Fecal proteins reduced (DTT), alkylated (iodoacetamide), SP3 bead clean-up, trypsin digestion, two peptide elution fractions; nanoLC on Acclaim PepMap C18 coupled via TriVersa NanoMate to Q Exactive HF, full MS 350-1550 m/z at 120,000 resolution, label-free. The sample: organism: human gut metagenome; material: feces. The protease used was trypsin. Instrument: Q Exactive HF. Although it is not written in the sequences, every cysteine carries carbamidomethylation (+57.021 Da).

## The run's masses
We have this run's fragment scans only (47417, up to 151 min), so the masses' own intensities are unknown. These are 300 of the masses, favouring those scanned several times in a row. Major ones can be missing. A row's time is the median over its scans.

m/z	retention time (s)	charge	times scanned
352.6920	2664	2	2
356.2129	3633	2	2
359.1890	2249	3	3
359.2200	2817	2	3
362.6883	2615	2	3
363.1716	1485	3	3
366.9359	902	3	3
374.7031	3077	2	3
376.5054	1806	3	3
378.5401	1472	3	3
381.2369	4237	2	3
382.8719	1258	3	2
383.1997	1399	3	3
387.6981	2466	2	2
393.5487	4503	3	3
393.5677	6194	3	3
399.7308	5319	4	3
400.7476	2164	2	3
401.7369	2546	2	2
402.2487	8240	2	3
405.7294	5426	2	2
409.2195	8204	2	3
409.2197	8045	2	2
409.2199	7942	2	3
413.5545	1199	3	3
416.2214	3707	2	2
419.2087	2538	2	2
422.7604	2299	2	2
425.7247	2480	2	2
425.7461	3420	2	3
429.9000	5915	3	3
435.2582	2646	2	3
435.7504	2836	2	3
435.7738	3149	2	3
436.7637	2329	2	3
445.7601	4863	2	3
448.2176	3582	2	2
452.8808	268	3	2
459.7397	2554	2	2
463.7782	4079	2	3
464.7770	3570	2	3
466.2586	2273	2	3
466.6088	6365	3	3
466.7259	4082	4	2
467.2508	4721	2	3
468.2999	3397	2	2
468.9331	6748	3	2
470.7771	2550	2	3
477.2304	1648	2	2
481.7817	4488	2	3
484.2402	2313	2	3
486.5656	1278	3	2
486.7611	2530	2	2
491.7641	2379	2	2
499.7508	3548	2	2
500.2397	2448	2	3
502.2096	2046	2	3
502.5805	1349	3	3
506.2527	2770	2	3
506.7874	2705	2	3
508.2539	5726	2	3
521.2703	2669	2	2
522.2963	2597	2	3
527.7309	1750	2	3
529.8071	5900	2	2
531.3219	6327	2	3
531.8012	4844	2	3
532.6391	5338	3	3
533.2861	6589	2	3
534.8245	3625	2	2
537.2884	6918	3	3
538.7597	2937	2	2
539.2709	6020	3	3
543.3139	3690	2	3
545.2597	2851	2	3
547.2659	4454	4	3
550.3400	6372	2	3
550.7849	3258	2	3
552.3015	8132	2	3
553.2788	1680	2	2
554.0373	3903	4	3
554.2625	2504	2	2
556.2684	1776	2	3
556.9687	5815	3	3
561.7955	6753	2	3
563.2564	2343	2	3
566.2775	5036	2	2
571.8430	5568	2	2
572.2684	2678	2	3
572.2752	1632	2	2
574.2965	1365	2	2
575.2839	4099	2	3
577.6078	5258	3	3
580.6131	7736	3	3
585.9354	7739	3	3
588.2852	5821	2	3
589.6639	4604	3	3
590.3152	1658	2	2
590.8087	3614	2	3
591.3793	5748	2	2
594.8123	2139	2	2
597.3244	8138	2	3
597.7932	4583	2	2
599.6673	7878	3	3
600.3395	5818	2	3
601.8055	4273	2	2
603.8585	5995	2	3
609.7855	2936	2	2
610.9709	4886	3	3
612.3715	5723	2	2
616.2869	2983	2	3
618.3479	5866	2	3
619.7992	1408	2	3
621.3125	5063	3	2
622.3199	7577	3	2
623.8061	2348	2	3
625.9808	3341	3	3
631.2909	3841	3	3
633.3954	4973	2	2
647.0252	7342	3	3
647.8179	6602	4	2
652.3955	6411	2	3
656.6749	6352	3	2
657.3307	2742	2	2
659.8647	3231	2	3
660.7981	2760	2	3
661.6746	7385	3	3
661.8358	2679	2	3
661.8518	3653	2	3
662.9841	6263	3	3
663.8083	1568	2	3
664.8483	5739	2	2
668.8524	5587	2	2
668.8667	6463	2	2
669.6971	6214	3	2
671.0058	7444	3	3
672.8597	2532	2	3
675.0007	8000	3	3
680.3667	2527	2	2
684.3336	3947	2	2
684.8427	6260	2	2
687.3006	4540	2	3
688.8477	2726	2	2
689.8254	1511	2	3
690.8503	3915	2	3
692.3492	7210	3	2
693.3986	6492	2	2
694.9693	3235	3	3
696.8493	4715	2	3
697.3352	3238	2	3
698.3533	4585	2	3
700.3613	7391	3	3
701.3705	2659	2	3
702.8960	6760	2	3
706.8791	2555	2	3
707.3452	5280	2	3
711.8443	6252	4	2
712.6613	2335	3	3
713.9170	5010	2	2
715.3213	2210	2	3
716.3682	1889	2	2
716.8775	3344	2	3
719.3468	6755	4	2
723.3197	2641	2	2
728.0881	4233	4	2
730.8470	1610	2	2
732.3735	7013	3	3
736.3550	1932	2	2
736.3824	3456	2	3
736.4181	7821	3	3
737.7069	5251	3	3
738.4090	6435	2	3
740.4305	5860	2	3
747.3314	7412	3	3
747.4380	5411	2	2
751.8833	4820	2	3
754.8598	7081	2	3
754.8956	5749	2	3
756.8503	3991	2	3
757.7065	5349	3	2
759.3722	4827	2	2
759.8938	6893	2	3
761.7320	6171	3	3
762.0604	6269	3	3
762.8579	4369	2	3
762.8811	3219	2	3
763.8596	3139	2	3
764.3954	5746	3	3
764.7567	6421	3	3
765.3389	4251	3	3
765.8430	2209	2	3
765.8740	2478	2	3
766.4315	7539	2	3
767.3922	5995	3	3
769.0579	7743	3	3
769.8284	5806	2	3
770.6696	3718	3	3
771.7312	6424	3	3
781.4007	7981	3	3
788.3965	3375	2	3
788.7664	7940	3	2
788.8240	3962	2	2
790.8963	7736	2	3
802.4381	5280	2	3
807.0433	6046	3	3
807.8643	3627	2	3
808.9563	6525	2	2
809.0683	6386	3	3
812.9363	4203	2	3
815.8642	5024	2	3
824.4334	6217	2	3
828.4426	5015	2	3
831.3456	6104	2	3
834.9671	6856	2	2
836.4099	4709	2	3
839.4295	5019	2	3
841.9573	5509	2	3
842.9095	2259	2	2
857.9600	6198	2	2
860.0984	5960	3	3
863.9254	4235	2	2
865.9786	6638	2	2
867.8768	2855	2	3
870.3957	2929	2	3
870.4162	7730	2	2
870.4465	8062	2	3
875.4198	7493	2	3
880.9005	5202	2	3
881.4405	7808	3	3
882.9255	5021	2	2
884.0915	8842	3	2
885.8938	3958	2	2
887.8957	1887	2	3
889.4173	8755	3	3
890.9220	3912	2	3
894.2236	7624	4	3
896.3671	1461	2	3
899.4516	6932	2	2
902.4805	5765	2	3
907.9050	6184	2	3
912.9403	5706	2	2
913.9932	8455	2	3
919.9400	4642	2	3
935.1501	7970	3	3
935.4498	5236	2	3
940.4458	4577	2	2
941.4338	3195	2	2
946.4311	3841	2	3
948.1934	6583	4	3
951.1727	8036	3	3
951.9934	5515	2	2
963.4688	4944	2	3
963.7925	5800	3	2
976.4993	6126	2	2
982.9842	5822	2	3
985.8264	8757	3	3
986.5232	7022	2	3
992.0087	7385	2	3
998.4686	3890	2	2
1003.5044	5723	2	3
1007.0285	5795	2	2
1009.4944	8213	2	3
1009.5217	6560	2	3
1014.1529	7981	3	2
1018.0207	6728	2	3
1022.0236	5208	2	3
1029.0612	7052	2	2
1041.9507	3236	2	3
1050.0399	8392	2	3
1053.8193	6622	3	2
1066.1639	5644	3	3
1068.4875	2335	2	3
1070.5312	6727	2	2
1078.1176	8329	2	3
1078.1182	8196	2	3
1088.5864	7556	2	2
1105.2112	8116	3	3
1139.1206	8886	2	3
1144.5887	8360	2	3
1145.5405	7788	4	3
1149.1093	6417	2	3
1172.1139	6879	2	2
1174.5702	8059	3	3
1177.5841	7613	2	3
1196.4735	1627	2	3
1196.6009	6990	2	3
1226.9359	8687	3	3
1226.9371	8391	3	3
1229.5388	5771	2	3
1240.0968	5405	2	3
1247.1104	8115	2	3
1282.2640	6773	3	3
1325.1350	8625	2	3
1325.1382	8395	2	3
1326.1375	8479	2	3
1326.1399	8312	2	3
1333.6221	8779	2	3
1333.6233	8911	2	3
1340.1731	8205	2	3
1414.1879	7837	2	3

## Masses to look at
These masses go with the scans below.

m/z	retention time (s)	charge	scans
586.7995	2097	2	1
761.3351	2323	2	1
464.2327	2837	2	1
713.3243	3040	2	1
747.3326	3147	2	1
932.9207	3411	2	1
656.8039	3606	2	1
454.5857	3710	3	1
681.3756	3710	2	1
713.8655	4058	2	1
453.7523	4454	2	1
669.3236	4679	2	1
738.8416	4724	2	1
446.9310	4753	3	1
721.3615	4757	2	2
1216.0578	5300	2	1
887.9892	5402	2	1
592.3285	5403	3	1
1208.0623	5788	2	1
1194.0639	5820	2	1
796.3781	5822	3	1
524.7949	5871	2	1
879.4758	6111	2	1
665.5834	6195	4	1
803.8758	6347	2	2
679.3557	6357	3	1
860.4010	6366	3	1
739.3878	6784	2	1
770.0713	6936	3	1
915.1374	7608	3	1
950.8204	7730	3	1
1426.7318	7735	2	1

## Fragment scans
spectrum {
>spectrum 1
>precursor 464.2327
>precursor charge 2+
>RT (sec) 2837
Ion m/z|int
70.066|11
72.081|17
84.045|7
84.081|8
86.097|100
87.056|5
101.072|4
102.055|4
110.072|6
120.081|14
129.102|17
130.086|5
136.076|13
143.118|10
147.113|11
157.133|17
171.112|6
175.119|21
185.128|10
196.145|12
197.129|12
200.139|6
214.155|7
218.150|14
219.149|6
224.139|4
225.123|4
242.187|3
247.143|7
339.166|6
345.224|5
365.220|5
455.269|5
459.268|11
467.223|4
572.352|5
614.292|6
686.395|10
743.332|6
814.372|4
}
Possible identities:
1. LAQ[Deamidated]FYER - 0.85
2. something else - 0.15
Assigned peaks: y1 = 175.119, y3 = 467.223, y4 = 614.292, y5 = 743.332, y6 = 814.372, b2 = 185.128, a2 = 157.133, imm(E-H2O) = 84.045, imm(L/I) = 86.097, imm(E) = 102.055, imm(F) = 120.081, imm(Y) = 136.076

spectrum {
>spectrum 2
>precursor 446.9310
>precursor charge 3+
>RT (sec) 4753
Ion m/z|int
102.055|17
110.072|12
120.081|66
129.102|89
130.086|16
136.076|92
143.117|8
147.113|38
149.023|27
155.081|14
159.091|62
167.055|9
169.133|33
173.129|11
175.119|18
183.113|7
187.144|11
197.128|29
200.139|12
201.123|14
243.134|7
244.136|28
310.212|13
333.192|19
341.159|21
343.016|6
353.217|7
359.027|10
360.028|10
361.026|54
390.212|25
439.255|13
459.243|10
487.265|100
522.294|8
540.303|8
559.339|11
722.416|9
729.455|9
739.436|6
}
Possible identities:
1. AKPVLETLPGWK - 0.99
Assigned peaks: y1 = 147.113, y2 = 333.192, y3 = 390.212, y4 = 487.265, y4++ = 244.136, b2 = 200.139, b7 = 739.436, y1-H2O = 129.102, y1-NH3 = 130.086, b2-NH3 = 183.113, internal PVL = 310.212, internal PGW = 341.159, internal PVLE = 439.255, internal PVLET = 540.303, imm(E) = 102.055, imm(W) = 159.091

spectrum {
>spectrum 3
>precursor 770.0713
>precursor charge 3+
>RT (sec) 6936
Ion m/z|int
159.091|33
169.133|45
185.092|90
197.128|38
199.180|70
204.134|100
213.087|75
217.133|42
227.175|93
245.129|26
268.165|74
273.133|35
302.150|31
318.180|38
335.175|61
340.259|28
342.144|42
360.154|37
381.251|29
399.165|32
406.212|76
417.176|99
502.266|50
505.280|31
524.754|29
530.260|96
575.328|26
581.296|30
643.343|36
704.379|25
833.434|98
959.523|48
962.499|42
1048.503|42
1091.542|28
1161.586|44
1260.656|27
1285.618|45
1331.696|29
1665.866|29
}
Possible identities:
1. DPFGLIPVALGHEGTGEIVAMGK - 0.99
Assigned peaks: y2 = 204.134, y3 = 335.175, y4 = 406.212, y5 = 505.280, y10 = 962.499, y11 = 1091.542, y13 = 1285.618, y17 = 1665.866, y17++ = 833.434, b2 = 213.087, b3 = 360.154, b4 = 417.176, b5 = 530.260, b6 = 643.343, b3-H2O = 342.144, b4-H2O = 399.165, a2 = 185.092, a5 = 502.266, internal PV-CO = 169.133, internal PV = 197.128, internal LI-CO = 199.180, internal PF-CO = 217.133, internal LI = 227.175, internal PF = 245.129, internal PVA = 268.165, internal PFG = 302.150, internal FGL = 318.180, internal GLIP = 381.251, internal PVALGH = 575.328

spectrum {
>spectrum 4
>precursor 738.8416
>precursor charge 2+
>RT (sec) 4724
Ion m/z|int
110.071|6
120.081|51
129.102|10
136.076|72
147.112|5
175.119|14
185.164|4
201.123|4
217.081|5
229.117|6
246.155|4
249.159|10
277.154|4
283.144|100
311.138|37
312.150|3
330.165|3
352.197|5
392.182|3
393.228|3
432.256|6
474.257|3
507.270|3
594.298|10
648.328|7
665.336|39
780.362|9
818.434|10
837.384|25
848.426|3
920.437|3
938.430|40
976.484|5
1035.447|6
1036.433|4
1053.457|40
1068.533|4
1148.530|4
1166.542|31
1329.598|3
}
Possible identities:
1. FYLDTGDASNFAR - 0.99
Assigned peaks: y1 = 175.119, y2 = 246.155, y3 = 393.228, y4 = 507.270, y5 = 594.298, y6 = 665.336, y7 = 780.362, y8 = 837.384, y9 = 938.430, y10 = 1053.457, y11 = 1166.542, y12 = 1329.598, b2 = 311.138, y10-H2O = 1035.447, y10-NH3 = 1036.433, y11-H2O = 1148.530, a2 = 283.144, internal LD-CO = 201.123, internal DT = 217.081, internal LD = 229.117, internal YL-CO = 249.159, internal YL = 277.154, internal LDT = 330.165, internal YLD = 392.182, imm(F) = 120.081, imm(Y) = 136.076

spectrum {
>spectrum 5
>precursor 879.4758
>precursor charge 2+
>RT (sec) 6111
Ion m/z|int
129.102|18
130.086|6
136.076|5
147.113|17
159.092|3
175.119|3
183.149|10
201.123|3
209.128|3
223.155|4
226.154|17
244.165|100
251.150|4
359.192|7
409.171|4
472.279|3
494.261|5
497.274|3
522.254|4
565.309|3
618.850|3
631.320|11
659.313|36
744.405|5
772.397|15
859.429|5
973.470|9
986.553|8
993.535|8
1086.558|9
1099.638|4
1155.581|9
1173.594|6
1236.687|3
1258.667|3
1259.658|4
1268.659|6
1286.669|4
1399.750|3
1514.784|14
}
Possible identities:
1. [Gln->pyro-Glu]-QEAPIHISNLSLIDPK - 0.99
Assigned peaks: y1 = 147.113, y2 = 244.165, y3 = 359.192, y4 = 472.279, y9 = 986.553, y10 = 1099.638, y11 = 1236.687, y11++ = 618.850, b4 = 409.171, b5 = 522.254, b6 = 659.313, b7 = 772.397, b8 = 859.429, b9 = 973.470, b10 = 1086.558, b11 = 1173.594, b12 = 1286.669, b13 = 1399.750, b14 = 1514.784, y1-H2O = 129.102, y1-NH3 = 130.086, y2-H2O = 226.154, b11-H2O = 1155.581, b12-H2O = 1268.659, a5 = 494.261, a6 = 631.320, a7 = 744.405, internal IS = 201.123, internal IH-CO = 223.155, internal IH = 251.150

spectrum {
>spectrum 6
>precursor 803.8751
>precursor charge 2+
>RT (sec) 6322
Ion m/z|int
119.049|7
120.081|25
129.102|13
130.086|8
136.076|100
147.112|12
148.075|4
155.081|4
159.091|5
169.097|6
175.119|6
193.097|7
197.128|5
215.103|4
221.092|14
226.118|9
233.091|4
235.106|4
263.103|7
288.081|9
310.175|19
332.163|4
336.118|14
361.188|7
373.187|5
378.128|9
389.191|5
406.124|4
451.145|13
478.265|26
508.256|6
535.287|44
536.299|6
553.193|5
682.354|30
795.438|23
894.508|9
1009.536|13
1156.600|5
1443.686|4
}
Possible identities:
1. YGDDFDVLFGPAYK - 0.99
Assigned peaks: y1 = 147.112, y2 = 310.175, y4 = 478.265, y5 = 535.287, y6 = 682.354, y7 = 795.438, y8 = 894.508, y9 = 1009.536, y10 = 1156.600, y13 = 1443.686, b2 = 221.092, b3 = 336.118, b4 = 451.145, y1-H2O = 129.102, y1-NH3 = 130.086, a2 = 193.097, internal GP = 155.081, internal PA = 169.097, internal DV = 215.103, internal GPA = 226.118, internal AY = 235.106, internal DF = 263.103, internal GDD = 288.081, internal PAY = 332.163, internal FGPA = 373.187, internal DDF = 378.128, imm(F) = 120.081, imm(Y) = 136.076

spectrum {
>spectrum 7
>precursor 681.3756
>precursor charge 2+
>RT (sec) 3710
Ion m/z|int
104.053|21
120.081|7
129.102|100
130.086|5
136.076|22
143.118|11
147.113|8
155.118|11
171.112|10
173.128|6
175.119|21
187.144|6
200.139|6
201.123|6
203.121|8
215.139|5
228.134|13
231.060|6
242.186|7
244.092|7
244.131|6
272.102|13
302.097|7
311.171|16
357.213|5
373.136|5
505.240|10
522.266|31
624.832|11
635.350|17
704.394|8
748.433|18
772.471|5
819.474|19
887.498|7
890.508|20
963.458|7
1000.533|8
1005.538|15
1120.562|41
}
Possible identities:
1. IKDDAALLPSYR - 0.99
Assigned peaks: y1 = 175.119, y4 = 522.266, y5 = 635.350, y6 = 748.433, y7 = 819.474, y8 = 890.508, y9 = 1005.538, y10 = 1120.562, y11++ = 624.832, b2 = 242.186, b3 = 357.213, y4-NH3 = 505.240, internal DD = 231.060, internal DDA = 302.097, internal DDAA = 373.136, imm(Y) = 136.076

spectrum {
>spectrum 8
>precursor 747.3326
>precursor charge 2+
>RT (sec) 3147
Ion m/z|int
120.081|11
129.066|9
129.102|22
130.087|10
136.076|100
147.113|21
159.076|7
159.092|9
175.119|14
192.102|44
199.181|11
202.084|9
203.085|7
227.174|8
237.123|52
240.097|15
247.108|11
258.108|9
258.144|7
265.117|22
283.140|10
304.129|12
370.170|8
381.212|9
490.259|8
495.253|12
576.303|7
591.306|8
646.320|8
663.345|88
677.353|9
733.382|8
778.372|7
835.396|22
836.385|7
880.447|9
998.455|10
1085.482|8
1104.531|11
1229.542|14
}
Possible identities:
1. YTGSSYGDPANSFK - 0.99
Assigned peaks: y1 = 147.113, y3 = 381.212, y4 = 495.253, y6 = 663.345, y7 = 778.372, y8 = 835.396, y9 = 998.455, y10 = 1085.482, y12 = 1229.542, b2 = 265.117, y1-H2O = 129.102, y1-NH3 = 130.087, y6-NH3 = 646.320, b2-H2O = 247.108, b3-H2O = 304.129, a2 = 237.123, internal TG = 159.076, internal PAN = 283.140, internal PANS = 370.170, imm(F) = 120.081, imm(Y) = 136.076

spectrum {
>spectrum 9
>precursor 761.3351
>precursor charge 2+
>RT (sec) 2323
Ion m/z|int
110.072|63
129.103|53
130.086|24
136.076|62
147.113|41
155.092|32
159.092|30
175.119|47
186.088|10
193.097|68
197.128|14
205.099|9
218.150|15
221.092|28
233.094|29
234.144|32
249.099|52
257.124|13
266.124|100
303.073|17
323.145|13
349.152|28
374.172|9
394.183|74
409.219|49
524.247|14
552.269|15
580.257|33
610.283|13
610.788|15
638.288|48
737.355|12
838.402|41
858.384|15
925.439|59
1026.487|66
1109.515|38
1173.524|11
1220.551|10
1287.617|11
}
Possible identities:
1. GYQM[Oxidation]TSTVNDAYR - 0.99
Assigned peaks: y1 = 175.119, y3 = 409.219, y4 = 524.247, y5 = 638.288, y6 = 737.355, y7 = 838.402, y8 = 925.439, y9 = 1026.487, y10 = 1173.524, b2 = 221.092, b3 = 349.152, y10-CH4SO = 1109.515, a2 = 193.097, imm(Y) = 136.076

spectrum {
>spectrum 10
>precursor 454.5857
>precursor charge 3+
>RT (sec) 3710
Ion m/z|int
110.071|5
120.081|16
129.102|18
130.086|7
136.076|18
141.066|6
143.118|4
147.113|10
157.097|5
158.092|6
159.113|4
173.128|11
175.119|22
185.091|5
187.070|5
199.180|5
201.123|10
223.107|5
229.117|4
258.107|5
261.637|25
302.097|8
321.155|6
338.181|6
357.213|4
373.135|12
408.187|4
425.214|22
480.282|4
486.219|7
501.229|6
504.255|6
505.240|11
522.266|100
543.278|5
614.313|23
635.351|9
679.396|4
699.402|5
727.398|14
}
The same neutral mass as scan 7, at another charge and at about the same time. Shared peaks include scan 7's b3, y1, y4 and y5.
Possible identities:
1. IKDDAALLPSYR - 0.98
Assigned peaks: y1 = 175.119, y2 = 338.181, y3 = 425.214, y4 = 522.266, y4++ = 261.637, y5 = 635.351, b3 = 357.213, b5 = 543.278, b6 = 614.313, b7 = 727.398, y1-NH3 = 158.092, y2-NH3 = 321.155, y3-NH3 = 408.187, y4-H2O = 504.255, y4-NH3 = 505.240, a7 = 699.402, internal PS-CO = 157.097, internal PS = 185.091, internal DA = 187.070, internal DAA = 258.107, internal DDA = 302.097, internal DDAA = 373.135, imm(Y) = 136.076

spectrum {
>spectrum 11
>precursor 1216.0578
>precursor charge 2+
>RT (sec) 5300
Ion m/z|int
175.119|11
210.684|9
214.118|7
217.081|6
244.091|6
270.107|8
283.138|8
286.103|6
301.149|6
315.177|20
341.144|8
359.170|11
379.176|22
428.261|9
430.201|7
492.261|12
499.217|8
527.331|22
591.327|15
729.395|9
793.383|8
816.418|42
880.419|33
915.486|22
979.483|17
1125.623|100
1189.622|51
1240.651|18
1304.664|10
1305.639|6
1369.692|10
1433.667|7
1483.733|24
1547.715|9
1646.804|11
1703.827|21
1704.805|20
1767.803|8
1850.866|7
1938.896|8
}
Possible identities:
1. AAASESFGYNT[Formyl]DPIVSSDVIGM[Oxidation]R - 0.90
Assigned peaks: y1 = 175.119, y3 = 379.176, y4 = 492.261, y5 = 591.327, y7 = 793.383, y8 = 880.419, y9 = 979.483, y11 = 1189.622, y12 = 1304.664, y13 = 1433.667, y14 = 1547.715, y16 = 1767.803, b3 = 214.118, b4 = 301.149, b5 = 430.201, y3-CH4SO = 315.177, y4-CH4SO = 428.261, y5-CH4SO = 527.331, y8-CH4SO = 816.418, y9-CH4SO = 915.486, y11-CH4SO = 1125.623, y12-CH4SO = 1240.651, y13-CH4SO = 1369.692, y14-CH4SO = 1483.733, y15-CH4SO = 1646.804, y16-CH4SO = 1703.827, b4-H2O = 283.138, b6-H2O = 499.217

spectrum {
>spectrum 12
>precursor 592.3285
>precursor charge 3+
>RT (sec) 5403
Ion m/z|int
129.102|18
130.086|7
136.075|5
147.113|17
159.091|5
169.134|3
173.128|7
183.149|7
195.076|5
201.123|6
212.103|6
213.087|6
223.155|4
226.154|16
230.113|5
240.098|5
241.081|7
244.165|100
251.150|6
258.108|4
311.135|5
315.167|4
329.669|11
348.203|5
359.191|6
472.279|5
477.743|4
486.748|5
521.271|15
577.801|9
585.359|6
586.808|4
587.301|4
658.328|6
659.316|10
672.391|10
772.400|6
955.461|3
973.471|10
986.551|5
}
Relative to scan 5, this peptide measures about 17.03 Da heavier. Recurring here: that scan's y1, y2, y3, y4 and y9.
Possible identities:
1. QEAPIHISNLSLIDPK - 0.99
Assigned peaks: y1 = 147.113, y2 = 244.165, y3 = 359.191, y4 = 472.279, y5 = 585.359, y6 = 672.391, y9 = 986.551, b2 = 258.108, y1-H2O = 129.102, y1-NH3 = 130.086, y2-H2O = 226.154, b2-H2O = 240.098, b2-NH3 = 241.081, b3-H2O = 311.135, b5-H2O = 521.271, b6-H2O = 658.328, b6-NH3 = 659.316, b6-H2O++ = 329.669, b7-NH3 = 772.400, b9-NH3 = 973.471, b9-H2O++ = 486.748, b11-H2O++ = 586.808, b11-NH3++ = 587.301, a2 = 230.113, internal IS-CO = 173.128, internal IS = 201.123, internal DP = 213.087, internal IH-CO = 223.155, internal IH = 251.150, internal ISN = 315.167, internal PIH = 348.203

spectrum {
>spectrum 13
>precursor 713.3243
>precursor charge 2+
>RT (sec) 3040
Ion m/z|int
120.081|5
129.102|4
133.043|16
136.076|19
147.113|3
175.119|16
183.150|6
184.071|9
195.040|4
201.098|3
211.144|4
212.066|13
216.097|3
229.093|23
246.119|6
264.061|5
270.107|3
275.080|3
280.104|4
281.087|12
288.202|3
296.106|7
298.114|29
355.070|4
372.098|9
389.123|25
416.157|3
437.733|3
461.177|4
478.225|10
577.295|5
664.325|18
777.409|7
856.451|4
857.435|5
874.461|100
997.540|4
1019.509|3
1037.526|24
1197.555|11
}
Possible identities:
1. NNCYPISVSSER - 0.99
Assigned peaks: y1 = 175.119, y4 = 478.225, y5 = 577.295, y6 = 664.325, y7 = 777.409, y8 = 874.461, y8++ = 437.733, y9 = 1037.526, y10 = 1197.555, b2 = 229.093, b3 = 389.123, y8-H2O = 856.451, y8-NH3 = 857.435, y9-H2O = 1019.509, b2-NH3 = 212.066, b3-NH3 = 372.098, a2 = 201.098, internal PI-CO = 183.150, internal PI = 211.144, internal NC = 275.080, imm(C(cam)) = 133.043, imm(Y) = 136.076

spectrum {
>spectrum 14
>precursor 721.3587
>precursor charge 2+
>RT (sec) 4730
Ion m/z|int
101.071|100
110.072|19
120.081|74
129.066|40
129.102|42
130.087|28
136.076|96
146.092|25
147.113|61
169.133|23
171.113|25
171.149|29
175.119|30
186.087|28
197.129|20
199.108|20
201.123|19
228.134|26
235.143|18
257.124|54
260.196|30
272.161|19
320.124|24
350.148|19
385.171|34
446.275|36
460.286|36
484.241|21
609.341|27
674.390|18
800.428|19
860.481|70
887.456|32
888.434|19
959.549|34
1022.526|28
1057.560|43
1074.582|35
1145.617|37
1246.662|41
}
Possible identities:
1. AGQYAENVYWLK - 0.99
Assigned peaks: y1 = 147.113, y2 = 260.196, y3 = 446.275, y4 = 609.341, y8 = 1022.526, b2 = 129.066, b3 = 257.124, y1-H2O = 129.102, y1-NH3 = 130.087, a2 = 101.071, imm(Y) = 136.076

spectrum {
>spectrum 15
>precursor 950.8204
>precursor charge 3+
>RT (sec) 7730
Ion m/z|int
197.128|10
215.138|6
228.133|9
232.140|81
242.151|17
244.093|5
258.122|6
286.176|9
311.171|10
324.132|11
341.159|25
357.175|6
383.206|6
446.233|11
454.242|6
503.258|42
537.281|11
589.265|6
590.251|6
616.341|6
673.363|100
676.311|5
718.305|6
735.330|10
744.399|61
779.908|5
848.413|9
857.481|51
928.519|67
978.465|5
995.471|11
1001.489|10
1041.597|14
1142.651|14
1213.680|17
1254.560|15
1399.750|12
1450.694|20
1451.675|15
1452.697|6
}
Possible identities:
1. IQSYNELFSGDPVWATLAIAGLGVDGR picked at isotope +1 - 0.99
Assigned peaks: y2 = 232.140, y4 = 446.233, y5 = 503.258, y6 = 616.341, y7 = 673.363, y8 = 744.399, y9 = 857.481, y10 = 928.519, y11 = 1041.597, y12 = 1142.651, y13 = 1213.680, b2 = 242.151, b6 = 735.330, b7 = 848.413, b8 = 995.471, b11 = 1254.560, b13 = 1450.694, b3-H2O = 311.171, b5-NH3 = 589.265, b6-NH3 = 718.305, b8-NH3 = 978.465, internal PV = 197.128, internal TL = 215.138, internal GLG = 228.133, internal NE = 244.093, internal WA = 258.122, internal ATL = 286.176, internal NEL = 357.175, internal PVW = 383.206, internal PVWA = 454.242

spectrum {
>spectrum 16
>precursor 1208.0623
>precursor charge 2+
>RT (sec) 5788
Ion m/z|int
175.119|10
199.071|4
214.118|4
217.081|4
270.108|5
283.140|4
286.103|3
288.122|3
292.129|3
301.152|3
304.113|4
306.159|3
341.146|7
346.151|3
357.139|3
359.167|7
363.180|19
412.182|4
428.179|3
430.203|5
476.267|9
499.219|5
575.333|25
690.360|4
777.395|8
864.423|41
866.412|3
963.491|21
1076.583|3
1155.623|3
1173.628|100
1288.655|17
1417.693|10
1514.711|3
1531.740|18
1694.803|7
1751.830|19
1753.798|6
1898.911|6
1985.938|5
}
Relative to scan 11, the neutral mass is about 15.99 Da lighter. The peaks in common include scan 11's b3, b4 and y1. Moved by the same mass: scan 11's y3 to 363.180, y4 to 476.267, y5 to 575.333, y7 to 777.395, y8 to 864.423.
Possible identities:
1. AAASESFGYNT[Formyl]DPIVSSDVIGMR - 0.90
Assigned peaks: y1 = 175.119, y2 = 306.159, y3 = 363.180, y4 = 476.267, y5 = 575.333, y6 = 690.360, y7 = 777.395, y8 = 864.423, y9 = 963.491, y10 = 1076.583, y11 = 1173.628, y12 = 1288.655, y13 = 1417.693, y14 = 1531.740, y15 = 1694.803, y16 = 1751.830, y18 = 1985.938, b3 = 214.118, b4 = 301.152, y3-NH3 = 346.151, y11-H2O = 1155.623, y14-NH3 = 1514.711, b4-H2O = 283.140, b5-H2O = 412.182, b6-H2O = 499.219, internal SE-H2O = 199.071, internal SE = 217.081, internal SES-H2O = 286.103, internal SFG = 292.129, internal SES = 304.113

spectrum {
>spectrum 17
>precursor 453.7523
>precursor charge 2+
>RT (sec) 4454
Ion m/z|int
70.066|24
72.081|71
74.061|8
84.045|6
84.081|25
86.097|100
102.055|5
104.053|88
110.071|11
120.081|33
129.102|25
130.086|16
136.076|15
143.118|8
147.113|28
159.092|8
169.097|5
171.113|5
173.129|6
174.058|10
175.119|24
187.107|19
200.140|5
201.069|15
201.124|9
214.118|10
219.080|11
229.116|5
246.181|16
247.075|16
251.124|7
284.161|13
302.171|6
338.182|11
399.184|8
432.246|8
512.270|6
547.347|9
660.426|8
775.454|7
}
Possible identities:
1. MDLSTLVK - 0.75
2. MDLVTTVK - 0.20
Assigned peaks, assuming the first: y1 = 147.113, y2 = 246.181, y5 = 547.347, y6 = 660.426, y7 = 775.454, b2 = 247.075, y1-H2O = 129.102, y1-NH3 = 130.086, a2 = 219.080, internal LS-CO = 173.129, internal LS = 201.124, internal DL = 229.116, internal LST-H2O = 284.161, internal LST = 302.171, imm(V) = 72.081, imm(T) = 74.061, imm(K-NH3) = 84.081, imm(L/I) = 86.097, imm(M) = 104.053

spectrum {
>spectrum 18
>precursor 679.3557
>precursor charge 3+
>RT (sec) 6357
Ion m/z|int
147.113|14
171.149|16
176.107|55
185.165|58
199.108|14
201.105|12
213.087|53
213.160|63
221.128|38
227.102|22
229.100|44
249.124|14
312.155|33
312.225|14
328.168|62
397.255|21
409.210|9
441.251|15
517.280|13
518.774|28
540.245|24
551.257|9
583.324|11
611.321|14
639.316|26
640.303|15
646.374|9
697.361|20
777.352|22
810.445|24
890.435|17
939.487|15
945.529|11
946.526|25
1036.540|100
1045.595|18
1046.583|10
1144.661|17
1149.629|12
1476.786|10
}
Possible identities: none found

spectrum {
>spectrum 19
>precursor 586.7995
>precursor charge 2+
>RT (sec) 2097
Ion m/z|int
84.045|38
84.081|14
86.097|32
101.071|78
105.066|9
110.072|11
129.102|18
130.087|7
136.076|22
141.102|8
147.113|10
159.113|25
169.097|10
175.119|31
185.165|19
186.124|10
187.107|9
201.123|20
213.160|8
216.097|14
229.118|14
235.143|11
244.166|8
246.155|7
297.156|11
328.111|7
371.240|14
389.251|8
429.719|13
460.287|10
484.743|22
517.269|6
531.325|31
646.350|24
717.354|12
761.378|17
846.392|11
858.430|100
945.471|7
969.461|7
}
Possible identities:
1. VSQPDDAATLR - 0.99
Assigned peaks: y1 = 175.119, y3 = 389.251, y4 = 460.287, y5 = 531.325, y6 = 646.350, y7 = 761.378, y8 = 858.430, y8++ = 429.719, b2 = 187.107, y3-H2O = 371.240, y9-NH3 = 969.461, y9-H2O++ = 484.743, b2-H2O = 169.097, b3-H2O = 297.156, a2 = 159.113, internal SQ = 216.097, internal PDD = 328.111, imm(Q-NH3) = 84.045, imm(L/I) = 86.097, imm(Q) = 101.071

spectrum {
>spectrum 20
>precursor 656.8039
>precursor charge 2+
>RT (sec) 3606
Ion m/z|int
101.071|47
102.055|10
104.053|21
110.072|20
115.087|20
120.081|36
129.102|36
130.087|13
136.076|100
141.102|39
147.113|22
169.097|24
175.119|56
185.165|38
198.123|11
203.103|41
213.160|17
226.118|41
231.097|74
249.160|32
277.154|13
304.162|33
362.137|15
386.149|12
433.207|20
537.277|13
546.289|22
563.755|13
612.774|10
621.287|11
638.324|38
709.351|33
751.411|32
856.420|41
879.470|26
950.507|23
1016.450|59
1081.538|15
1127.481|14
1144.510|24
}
Possible identities:
1. APQCFYIEER - 0.99
Assigned peaks: y1 = 175.119, y2 = 304.162, y3 = 433.207, y4 = 546.289, y5 = 709.351, y6 = 856.420, y7 = 1016.450, y8 = 1144.510, y9++ = 621.287, b2 = 169.097, y8-NH3 = 1127.481, y8-H2O++ = 563.755, y9-NH3++ = 612.774, a2 = 141.102, internal PQ-CO = 198.123, internal PQ = 226.118, internal YI-CO = 249.160, internal YI = 277.154, internal PQC = 386.149, imm(Q) = 101.071, imm(E) = 102.055, imm(F) = 120.081, imm(Y) = 136.076

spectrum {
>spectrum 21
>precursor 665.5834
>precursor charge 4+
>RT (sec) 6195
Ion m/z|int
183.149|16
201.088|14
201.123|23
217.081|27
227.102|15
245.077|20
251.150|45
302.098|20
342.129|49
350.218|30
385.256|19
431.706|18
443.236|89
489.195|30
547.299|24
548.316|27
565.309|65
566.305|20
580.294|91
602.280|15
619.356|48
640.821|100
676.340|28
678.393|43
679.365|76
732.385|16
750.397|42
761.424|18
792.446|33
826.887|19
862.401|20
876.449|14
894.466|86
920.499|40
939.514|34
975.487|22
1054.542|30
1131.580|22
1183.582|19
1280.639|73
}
Possible identities:
1. IHVGSALTDLGDEAPEDFIVHGPNR - 0.99
Assigned peaks: y4 = 443.236, y5 = 580.294, y6 = 679.365, y7 = 792.446, y8 = 939.514, y9 = 1054.542, y10 = 1183.582, y11 = 1280.639, y11++ = 640.821, y12++ = 676.340, y15++ = 826.887, b2 = 251.150, b3 = 350.218, b6 = 565.309, b7 = 678.393, b9 = 894.466, b6-H2O = 547.299, b8-H2O = 761.424, b9-H2O = 876.449, internal EA = 201.088, internal TD = 217.081, internal PE = 227.102, internal DE = 245.077, internal GDE = 302.098, internal PED = 342.129, internal PEDF = 489.195, internal PEDFI = 602.280

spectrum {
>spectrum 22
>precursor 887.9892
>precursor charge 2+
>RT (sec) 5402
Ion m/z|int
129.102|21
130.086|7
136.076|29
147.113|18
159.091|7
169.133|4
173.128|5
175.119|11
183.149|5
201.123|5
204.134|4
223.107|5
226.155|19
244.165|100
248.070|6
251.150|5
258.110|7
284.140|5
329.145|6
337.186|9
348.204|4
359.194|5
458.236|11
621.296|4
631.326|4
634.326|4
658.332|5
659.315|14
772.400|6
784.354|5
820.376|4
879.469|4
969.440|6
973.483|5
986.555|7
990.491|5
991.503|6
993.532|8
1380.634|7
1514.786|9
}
The same neutral mass as scan 12, at another charge and at about the same time. Shared peaks include scan 12's b2, y1, y2, y3 and y9.
Possible identities:
1. QEAPIHISNLSLIDPK - 0.90
Assigned peaks: y1 = 147.113, y2 = 244.165, y3 = 359.194, y9 = 986.555, b2 = 258.110, b3 = 329.145, b9 = 990.491, y1-H2O = 129.102, y1-NH3 = 130.086, y2-H2O = 226.155, b6-H2O = 658.332, b6-NH3 = 659.315, b7-NH3 = 772.400, b9-NH3 = 973.483, b14-NH3 = 1514.786, p-NH3++ = 879.469, internal IS-CO = 173.128, internal IS = 201.123, internal IH = 251.150, internal PIH = 348.204, b9 13C = 991.503

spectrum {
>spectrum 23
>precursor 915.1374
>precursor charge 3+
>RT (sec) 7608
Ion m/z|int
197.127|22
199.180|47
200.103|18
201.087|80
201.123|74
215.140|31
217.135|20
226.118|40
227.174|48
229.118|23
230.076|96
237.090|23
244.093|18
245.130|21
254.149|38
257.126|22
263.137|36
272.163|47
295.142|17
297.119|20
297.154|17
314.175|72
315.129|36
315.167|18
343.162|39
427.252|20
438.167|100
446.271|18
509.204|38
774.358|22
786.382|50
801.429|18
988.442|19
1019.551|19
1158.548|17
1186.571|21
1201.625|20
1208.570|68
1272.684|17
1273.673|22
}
Possible identities:
1. EAIILATENDAGN[Deamidated]GVAMLFNHLLTGR picked at isotope +2 - 0.40
2. EAIILATEN[Deamidated]DAGNGVAMLFNHLLTGR picked at isotope +2 - 0.10
3. EAIILATENDAGNGVAMLFN[Deamidated]HLLTGR picked at isotope +2 - 0.05
4. something else - 0.45
Assigned peaks, assuming the first: y4 = 446.271, y11 = 1272.684, b2 = 201.087, b3 = 314.175, b4 = 427.252

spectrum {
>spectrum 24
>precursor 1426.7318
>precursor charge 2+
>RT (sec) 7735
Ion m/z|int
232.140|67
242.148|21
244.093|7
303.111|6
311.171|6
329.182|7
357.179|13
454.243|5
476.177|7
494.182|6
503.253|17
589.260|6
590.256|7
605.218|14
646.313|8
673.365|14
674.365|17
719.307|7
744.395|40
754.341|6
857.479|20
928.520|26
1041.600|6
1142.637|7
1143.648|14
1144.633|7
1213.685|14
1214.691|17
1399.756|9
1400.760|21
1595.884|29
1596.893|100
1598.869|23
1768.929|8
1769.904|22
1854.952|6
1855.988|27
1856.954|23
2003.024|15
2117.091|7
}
Possible identities:
1. IQSYNELFSGDPVWATLAIAGLGVDGR picked at isotope +3 - 0.99
Assigned peaks: y2 = 232.140, y5 = 503.253, y7 = 673.365, y8 = 744.395, y9 = 857.479, y10 = 928.520, y11 = 1041.600, y12 = 1142.637, y13 = 1213.685, y14 = 1399.756, y16 = 1595.884, y19 = 1854.952, b2 = 242.148, b3 = 329.182, b3-H2O = 311.171, b5-NH3 = 589.260, internal NE = 244.093, internal PVWA = 454.243, internal SYNE = 494.182, y7 13C = 674.365, y12 13C = 1143.648, y13 13C = 1214.691, y14 13C = 1400.760, y16 13C = 1596.893

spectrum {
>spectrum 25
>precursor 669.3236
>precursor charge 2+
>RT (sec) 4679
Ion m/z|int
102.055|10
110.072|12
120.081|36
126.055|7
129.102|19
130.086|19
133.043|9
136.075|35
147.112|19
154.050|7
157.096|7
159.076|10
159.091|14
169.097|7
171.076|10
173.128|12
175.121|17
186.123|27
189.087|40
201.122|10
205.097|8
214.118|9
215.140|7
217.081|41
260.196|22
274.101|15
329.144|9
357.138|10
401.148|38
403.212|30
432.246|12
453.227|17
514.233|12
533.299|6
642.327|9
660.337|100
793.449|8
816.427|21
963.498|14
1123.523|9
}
Possible identities:
1. SEGTFGVPMGDLK - 0.99
Assigned peaks: y1 = 147.112, y2 = 260.196, y4 = 432.246, y6 = 660.337, y8 = 816.427, y9 = 963.498, b2 = 217.081, b3 = 274.101, y1-H2O = 129.102, y1-NH3 = 130.086, y6-H2O = 642.327, b4-H2O = 357.138, a2 = 189.087, internal GV = 157.096, internal GT = 159.076, internal FG = 205.097, internal PMGD = 401.148, internal PMGDL = 514.233, imm(E) = 102.055, imm(F) = 120.081

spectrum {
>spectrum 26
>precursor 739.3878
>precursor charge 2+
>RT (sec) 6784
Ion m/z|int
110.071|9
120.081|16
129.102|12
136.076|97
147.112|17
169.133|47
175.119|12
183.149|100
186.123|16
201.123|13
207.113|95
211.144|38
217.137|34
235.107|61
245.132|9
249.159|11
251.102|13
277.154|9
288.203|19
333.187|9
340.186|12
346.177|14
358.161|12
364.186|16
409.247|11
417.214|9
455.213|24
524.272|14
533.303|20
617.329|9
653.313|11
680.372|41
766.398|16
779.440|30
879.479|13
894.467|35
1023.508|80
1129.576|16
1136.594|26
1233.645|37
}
Possible identities:
1. LMPIEDVFSITGR - 0.99
Assigned peaks: y1 = 175.119, y3 = 333.187, y5 = 533.303, y6 = 680.372, y7 = 779.440, y8 = 894.467, y9 = 1023.508, y10 = 1136.594, y11 = 1233.645, y11++ = 617.329, b2 = 245.132, a2 = 217.137, internal PIE = 340.186, internal IED = 358.161, internal PIED = 455.213, imm(F) = 120.081

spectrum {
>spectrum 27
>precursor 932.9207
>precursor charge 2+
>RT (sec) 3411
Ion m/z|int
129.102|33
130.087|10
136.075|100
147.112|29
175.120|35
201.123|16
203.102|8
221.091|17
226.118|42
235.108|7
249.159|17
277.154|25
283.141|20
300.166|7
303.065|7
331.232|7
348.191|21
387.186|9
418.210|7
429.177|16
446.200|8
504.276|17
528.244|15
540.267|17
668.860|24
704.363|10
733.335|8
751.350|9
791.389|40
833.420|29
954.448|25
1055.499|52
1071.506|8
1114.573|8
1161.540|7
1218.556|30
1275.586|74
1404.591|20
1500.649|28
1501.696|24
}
Possible identities:
1. YSNPQGYTYSAETVER - 0.99
Assigned peaks: y1 = 175.120, y4 = 504.276, y6 = 704.363, y7 = 791.389, y8 = 954.448, y9 = 1055.499, y9++ = 528.244, y10 = 1218.556, y11 = 1275.586, internal TV = 201.123, internal GY = 221.091, internal PQ = 226.118, internal PQG = 283.141, internal PQGY = 446.200, imm(Y) = 136.075

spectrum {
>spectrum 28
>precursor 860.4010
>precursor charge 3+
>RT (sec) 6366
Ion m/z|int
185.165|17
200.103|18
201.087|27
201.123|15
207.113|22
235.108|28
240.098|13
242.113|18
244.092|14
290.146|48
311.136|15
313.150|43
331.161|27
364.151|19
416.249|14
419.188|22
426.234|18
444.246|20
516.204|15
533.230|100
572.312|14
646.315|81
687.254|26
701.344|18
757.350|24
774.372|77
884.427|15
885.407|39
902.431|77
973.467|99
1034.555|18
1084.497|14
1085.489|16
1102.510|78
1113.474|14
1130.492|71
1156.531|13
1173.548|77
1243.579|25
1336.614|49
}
Possible identities:
1. TASAIQENAEDIYAEAQQINEDR - 0.99
Assigned peaks: y2 = 290.146, y3 = 419.188, y4 = 533.230, y5 = 646.315, y6 = 774.372, y7 = 902.431, y8 = 973.467, y9 = 1102.510, y10 = 1173.548, y11 = 1336.614, b4 = 331.161, b5 = 444.246, b7 = 701.344, b11 = 1130.492, b12 = 1243.579, y4-NH3 = 516.204, y6-NH3 = 757.350, y7-H2O = 884.427, y7-NH3 = 885.407, y9-H2O = 1084.497, y9-NH3 = 1085.489, y10-NH3 = 1156.531, b3-H2O = 242.113, b4-H2O = 313.150, b5-H2O = 426.234, b11-NH3 = 1113.474, a5 = 416.249, internal AQ = 200.103, internal AE = 201.087, internal YA-CO = 207.113, internal YA = 235.108, internal EN = 244.092, internal YAE = 364.151

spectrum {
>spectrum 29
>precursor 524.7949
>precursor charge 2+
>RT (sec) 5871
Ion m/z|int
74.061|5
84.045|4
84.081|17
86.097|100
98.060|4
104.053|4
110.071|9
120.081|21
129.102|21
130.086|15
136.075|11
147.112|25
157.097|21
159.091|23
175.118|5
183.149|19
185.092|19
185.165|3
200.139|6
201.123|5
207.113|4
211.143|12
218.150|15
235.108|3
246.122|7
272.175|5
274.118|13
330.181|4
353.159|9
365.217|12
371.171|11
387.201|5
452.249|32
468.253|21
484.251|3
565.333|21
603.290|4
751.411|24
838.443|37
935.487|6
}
Possible identities:
1. LPSWISFAK - 0.99
Assigned peaks: y1 = 147.112, y2 = 218.150, y3 = 365.217, y4 = 452.249, y5 = 565.333, y6 = 751.411, y7 = 838.443, y8++ = 468.253, b2 = 211.143, b4 = 484.251, y1-H2O = 129.102, y1-NH3 = 130.086, y2-H2O = 200.139, y2-NH3 = 201.123, a2 = 183.149, internal PS-CO = 157.097, internal PS = 185.092, internal SF-CO = 207.113, internal SF = 235.108, internal SW-CO = 246.122, internal SW = 274.118, internal PSW-H2O = 353.159, internal PSW = 371.171, internal SWI = 387.201, imm(K-NH3) = 84.081, imm(L/I) = 86.097, imm(F) = 120.081, imm(W) = 159.091

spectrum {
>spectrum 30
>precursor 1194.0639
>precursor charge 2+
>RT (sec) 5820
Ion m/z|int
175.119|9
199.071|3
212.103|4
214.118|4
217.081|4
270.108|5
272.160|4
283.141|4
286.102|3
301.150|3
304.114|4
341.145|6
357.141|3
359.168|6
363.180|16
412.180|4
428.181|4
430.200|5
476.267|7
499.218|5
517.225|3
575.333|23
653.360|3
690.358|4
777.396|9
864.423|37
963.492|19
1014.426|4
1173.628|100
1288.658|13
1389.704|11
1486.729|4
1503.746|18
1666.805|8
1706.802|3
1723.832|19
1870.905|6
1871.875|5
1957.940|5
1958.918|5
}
Against scan 16, the neutral mass is about 28.00 Da lighter. The peaks in common include scan 16's y4, y5, y6, y7, y8, y9, y11 and y12. Moved by the same mass: that scan's y13 to 1389.704, y14 to 1503.746, y15 to 1666.805, y16 to 1723.832, y18 to 1957.940.
Possible identities:
1. AAASESFGYNTDPIVSSDVIGMR - 0.99
Assigned peaks: y1 = 175.119, y3 = 363.180, y4 = 476.267, y5 = 575.333, y6 = 690.358, y7 = 777.396, y8 = 864.423, y9 = 963.492, y11 = 1173.628, y12 = 1288.658, y13 = 1389.704, y14 = 1503.746, y15 = 1666.805, y16 = 1723.832, y17 = 1870.905, y18 = 1957.940, b3 = 214.118, b4 = 301.150, b6 = 517.225, y14-NH3 = 1486.729, y16-NH3 = 1706.802, b4-H2O = 283.141, b5-H2O = 412.180, b6-H2O = 499.218, internal SE-H2O = 199.071, internal SE = 217.081, internal SES-H2O = 286.102, internal SES = 304.114

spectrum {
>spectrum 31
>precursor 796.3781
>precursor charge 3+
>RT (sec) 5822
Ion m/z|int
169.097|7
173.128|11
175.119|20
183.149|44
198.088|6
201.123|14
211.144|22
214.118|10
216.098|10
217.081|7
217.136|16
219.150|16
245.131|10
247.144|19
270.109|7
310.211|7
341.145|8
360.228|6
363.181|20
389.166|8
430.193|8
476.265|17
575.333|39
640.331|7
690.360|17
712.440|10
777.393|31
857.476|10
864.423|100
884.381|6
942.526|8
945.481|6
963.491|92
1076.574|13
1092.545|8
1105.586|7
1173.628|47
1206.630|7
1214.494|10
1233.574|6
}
Same neutral mass as scan 30, in a different charge state and at about the same time. Recurring here: that scan's y3, y4, y5, y6, y7, y8, y9 and y11.
Possible identities:
1. AAASESFGYNTDPIVSSDVIGMR - 0.99
Assigned peaks: y1 = 175.119, y3 = 363.181, y4 = 476.265, y5 = 575.333, y6 = 690.360, y7 = 777.393, y8 = 864.423, y9 = 963.491, y10 = 1076.574, y11 = 1173.628, b3 = 214.118, b5 = 430.193, b9 = 884.381, b12 = 1214.494, y9-H2O = 945.481, internal PI-CO = 183.149, internal NT-H2O = 198.088, internal PI = 211.144, internal NT = 216.098, internal SE = 217.081, internal PIV = 310.211, internal VSSD = 389.166

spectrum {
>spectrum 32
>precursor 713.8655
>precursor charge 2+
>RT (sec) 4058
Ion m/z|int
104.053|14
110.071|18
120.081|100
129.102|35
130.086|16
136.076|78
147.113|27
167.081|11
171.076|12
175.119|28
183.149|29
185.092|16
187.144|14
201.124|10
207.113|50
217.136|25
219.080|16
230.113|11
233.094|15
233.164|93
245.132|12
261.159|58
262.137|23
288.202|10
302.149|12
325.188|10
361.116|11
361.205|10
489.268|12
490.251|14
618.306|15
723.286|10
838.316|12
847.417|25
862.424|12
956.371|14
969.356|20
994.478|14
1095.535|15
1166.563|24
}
Possible identities:
1. IFATFTQEQVDK - 0.99
Assigned peaks: y1 = 147.113, y2 = 262.137, y3 = 361.205, y4 = 489.268, y5 = 618.306, y7 = 847.417, y8 = 994.478, y9 = 1095.535, y10 = 1166.563, b2 = 261.159, y1-H2O = 129.102, y1-NH3 = 130.086, a2 = 233.164, internal TQ = 230.113, imm(F) = 120.081
Probable second peptide in the scan: DMNVMDCVECR/2 at m/z 714.77, with y1 = 175.119, b3 = 361.116, y5 = 723.286, y6 = 838.316, y7 = 969.356

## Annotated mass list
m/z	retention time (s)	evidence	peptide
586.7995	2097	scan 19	VSQPDDAATLR
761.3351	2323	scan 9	GYQM[Oxidation]TSTVNDAYR
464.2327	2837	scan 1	LAQ[Deamidated]FYER
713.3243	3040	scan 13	NNCYPISVSSER
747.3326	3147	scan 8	YTGSSYGDPANSFK
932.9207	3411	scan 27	YSNPQGYTYSAETVER
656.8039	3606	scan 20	APQCFYIEER
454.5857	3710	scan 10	IKDDAALLPSYR
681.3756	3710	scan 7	IKDDAALLPSYR
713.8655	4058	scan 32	IFATFTQEQVDK
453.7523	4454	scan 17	MDLSTLVK (uncertain)
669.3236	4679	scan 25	SEGTFGVPMGDLK
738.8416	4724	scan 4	FYLDTGDASNFAR
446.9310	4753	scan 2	AKPVLETLPGWK
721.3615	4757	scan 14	AGQYAENVYWLK
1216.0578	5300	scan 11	AAASESFGYNT[Formyl]DPIVSSDVIGM[Oxidation]R
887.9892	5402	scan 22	QEAPIHISNLSLIDPK
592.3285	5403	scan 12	QEAPIHISNLSLIDPK
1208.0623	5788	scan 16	AAASESFGYNT[Formyl]DPIVSSDVIGMR
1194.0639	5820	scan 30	AAASESFGYNTDPIVSSDVIGMR
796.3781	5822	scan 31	AAASESFGYNTDPIVSSDVIGMR
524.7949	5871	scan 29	LPSWISFAK
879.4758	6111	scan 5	[Gln->pyro-Glu]-QEAPIHISNLSLIDPK
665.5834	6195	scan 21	IHVGSALTDLGDEAPEDFIVHGPNR
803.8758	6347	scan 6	YGDDFDVLFGPAYK
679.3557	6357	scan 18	not assigned
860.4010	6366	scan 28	TASAIQENAEDIYAEAQQINEDR
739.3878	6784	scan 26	LMPIEDVFSITGR
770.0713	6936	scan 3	DPFGLIPVALGHEGTGEIVAMGK
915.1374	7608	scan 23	EAIILATENDAGN[Deamidated]GVAMLFNHLLTGR picked at isotope +2 (only a guess)
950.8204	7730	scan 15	IQSYNELFSGDPVWATLAIAGLGVDGR picked at isotope +1
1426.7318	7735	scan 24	IQSYNELFSGDPVWATLAIAGLGVDGR picked at isotope +3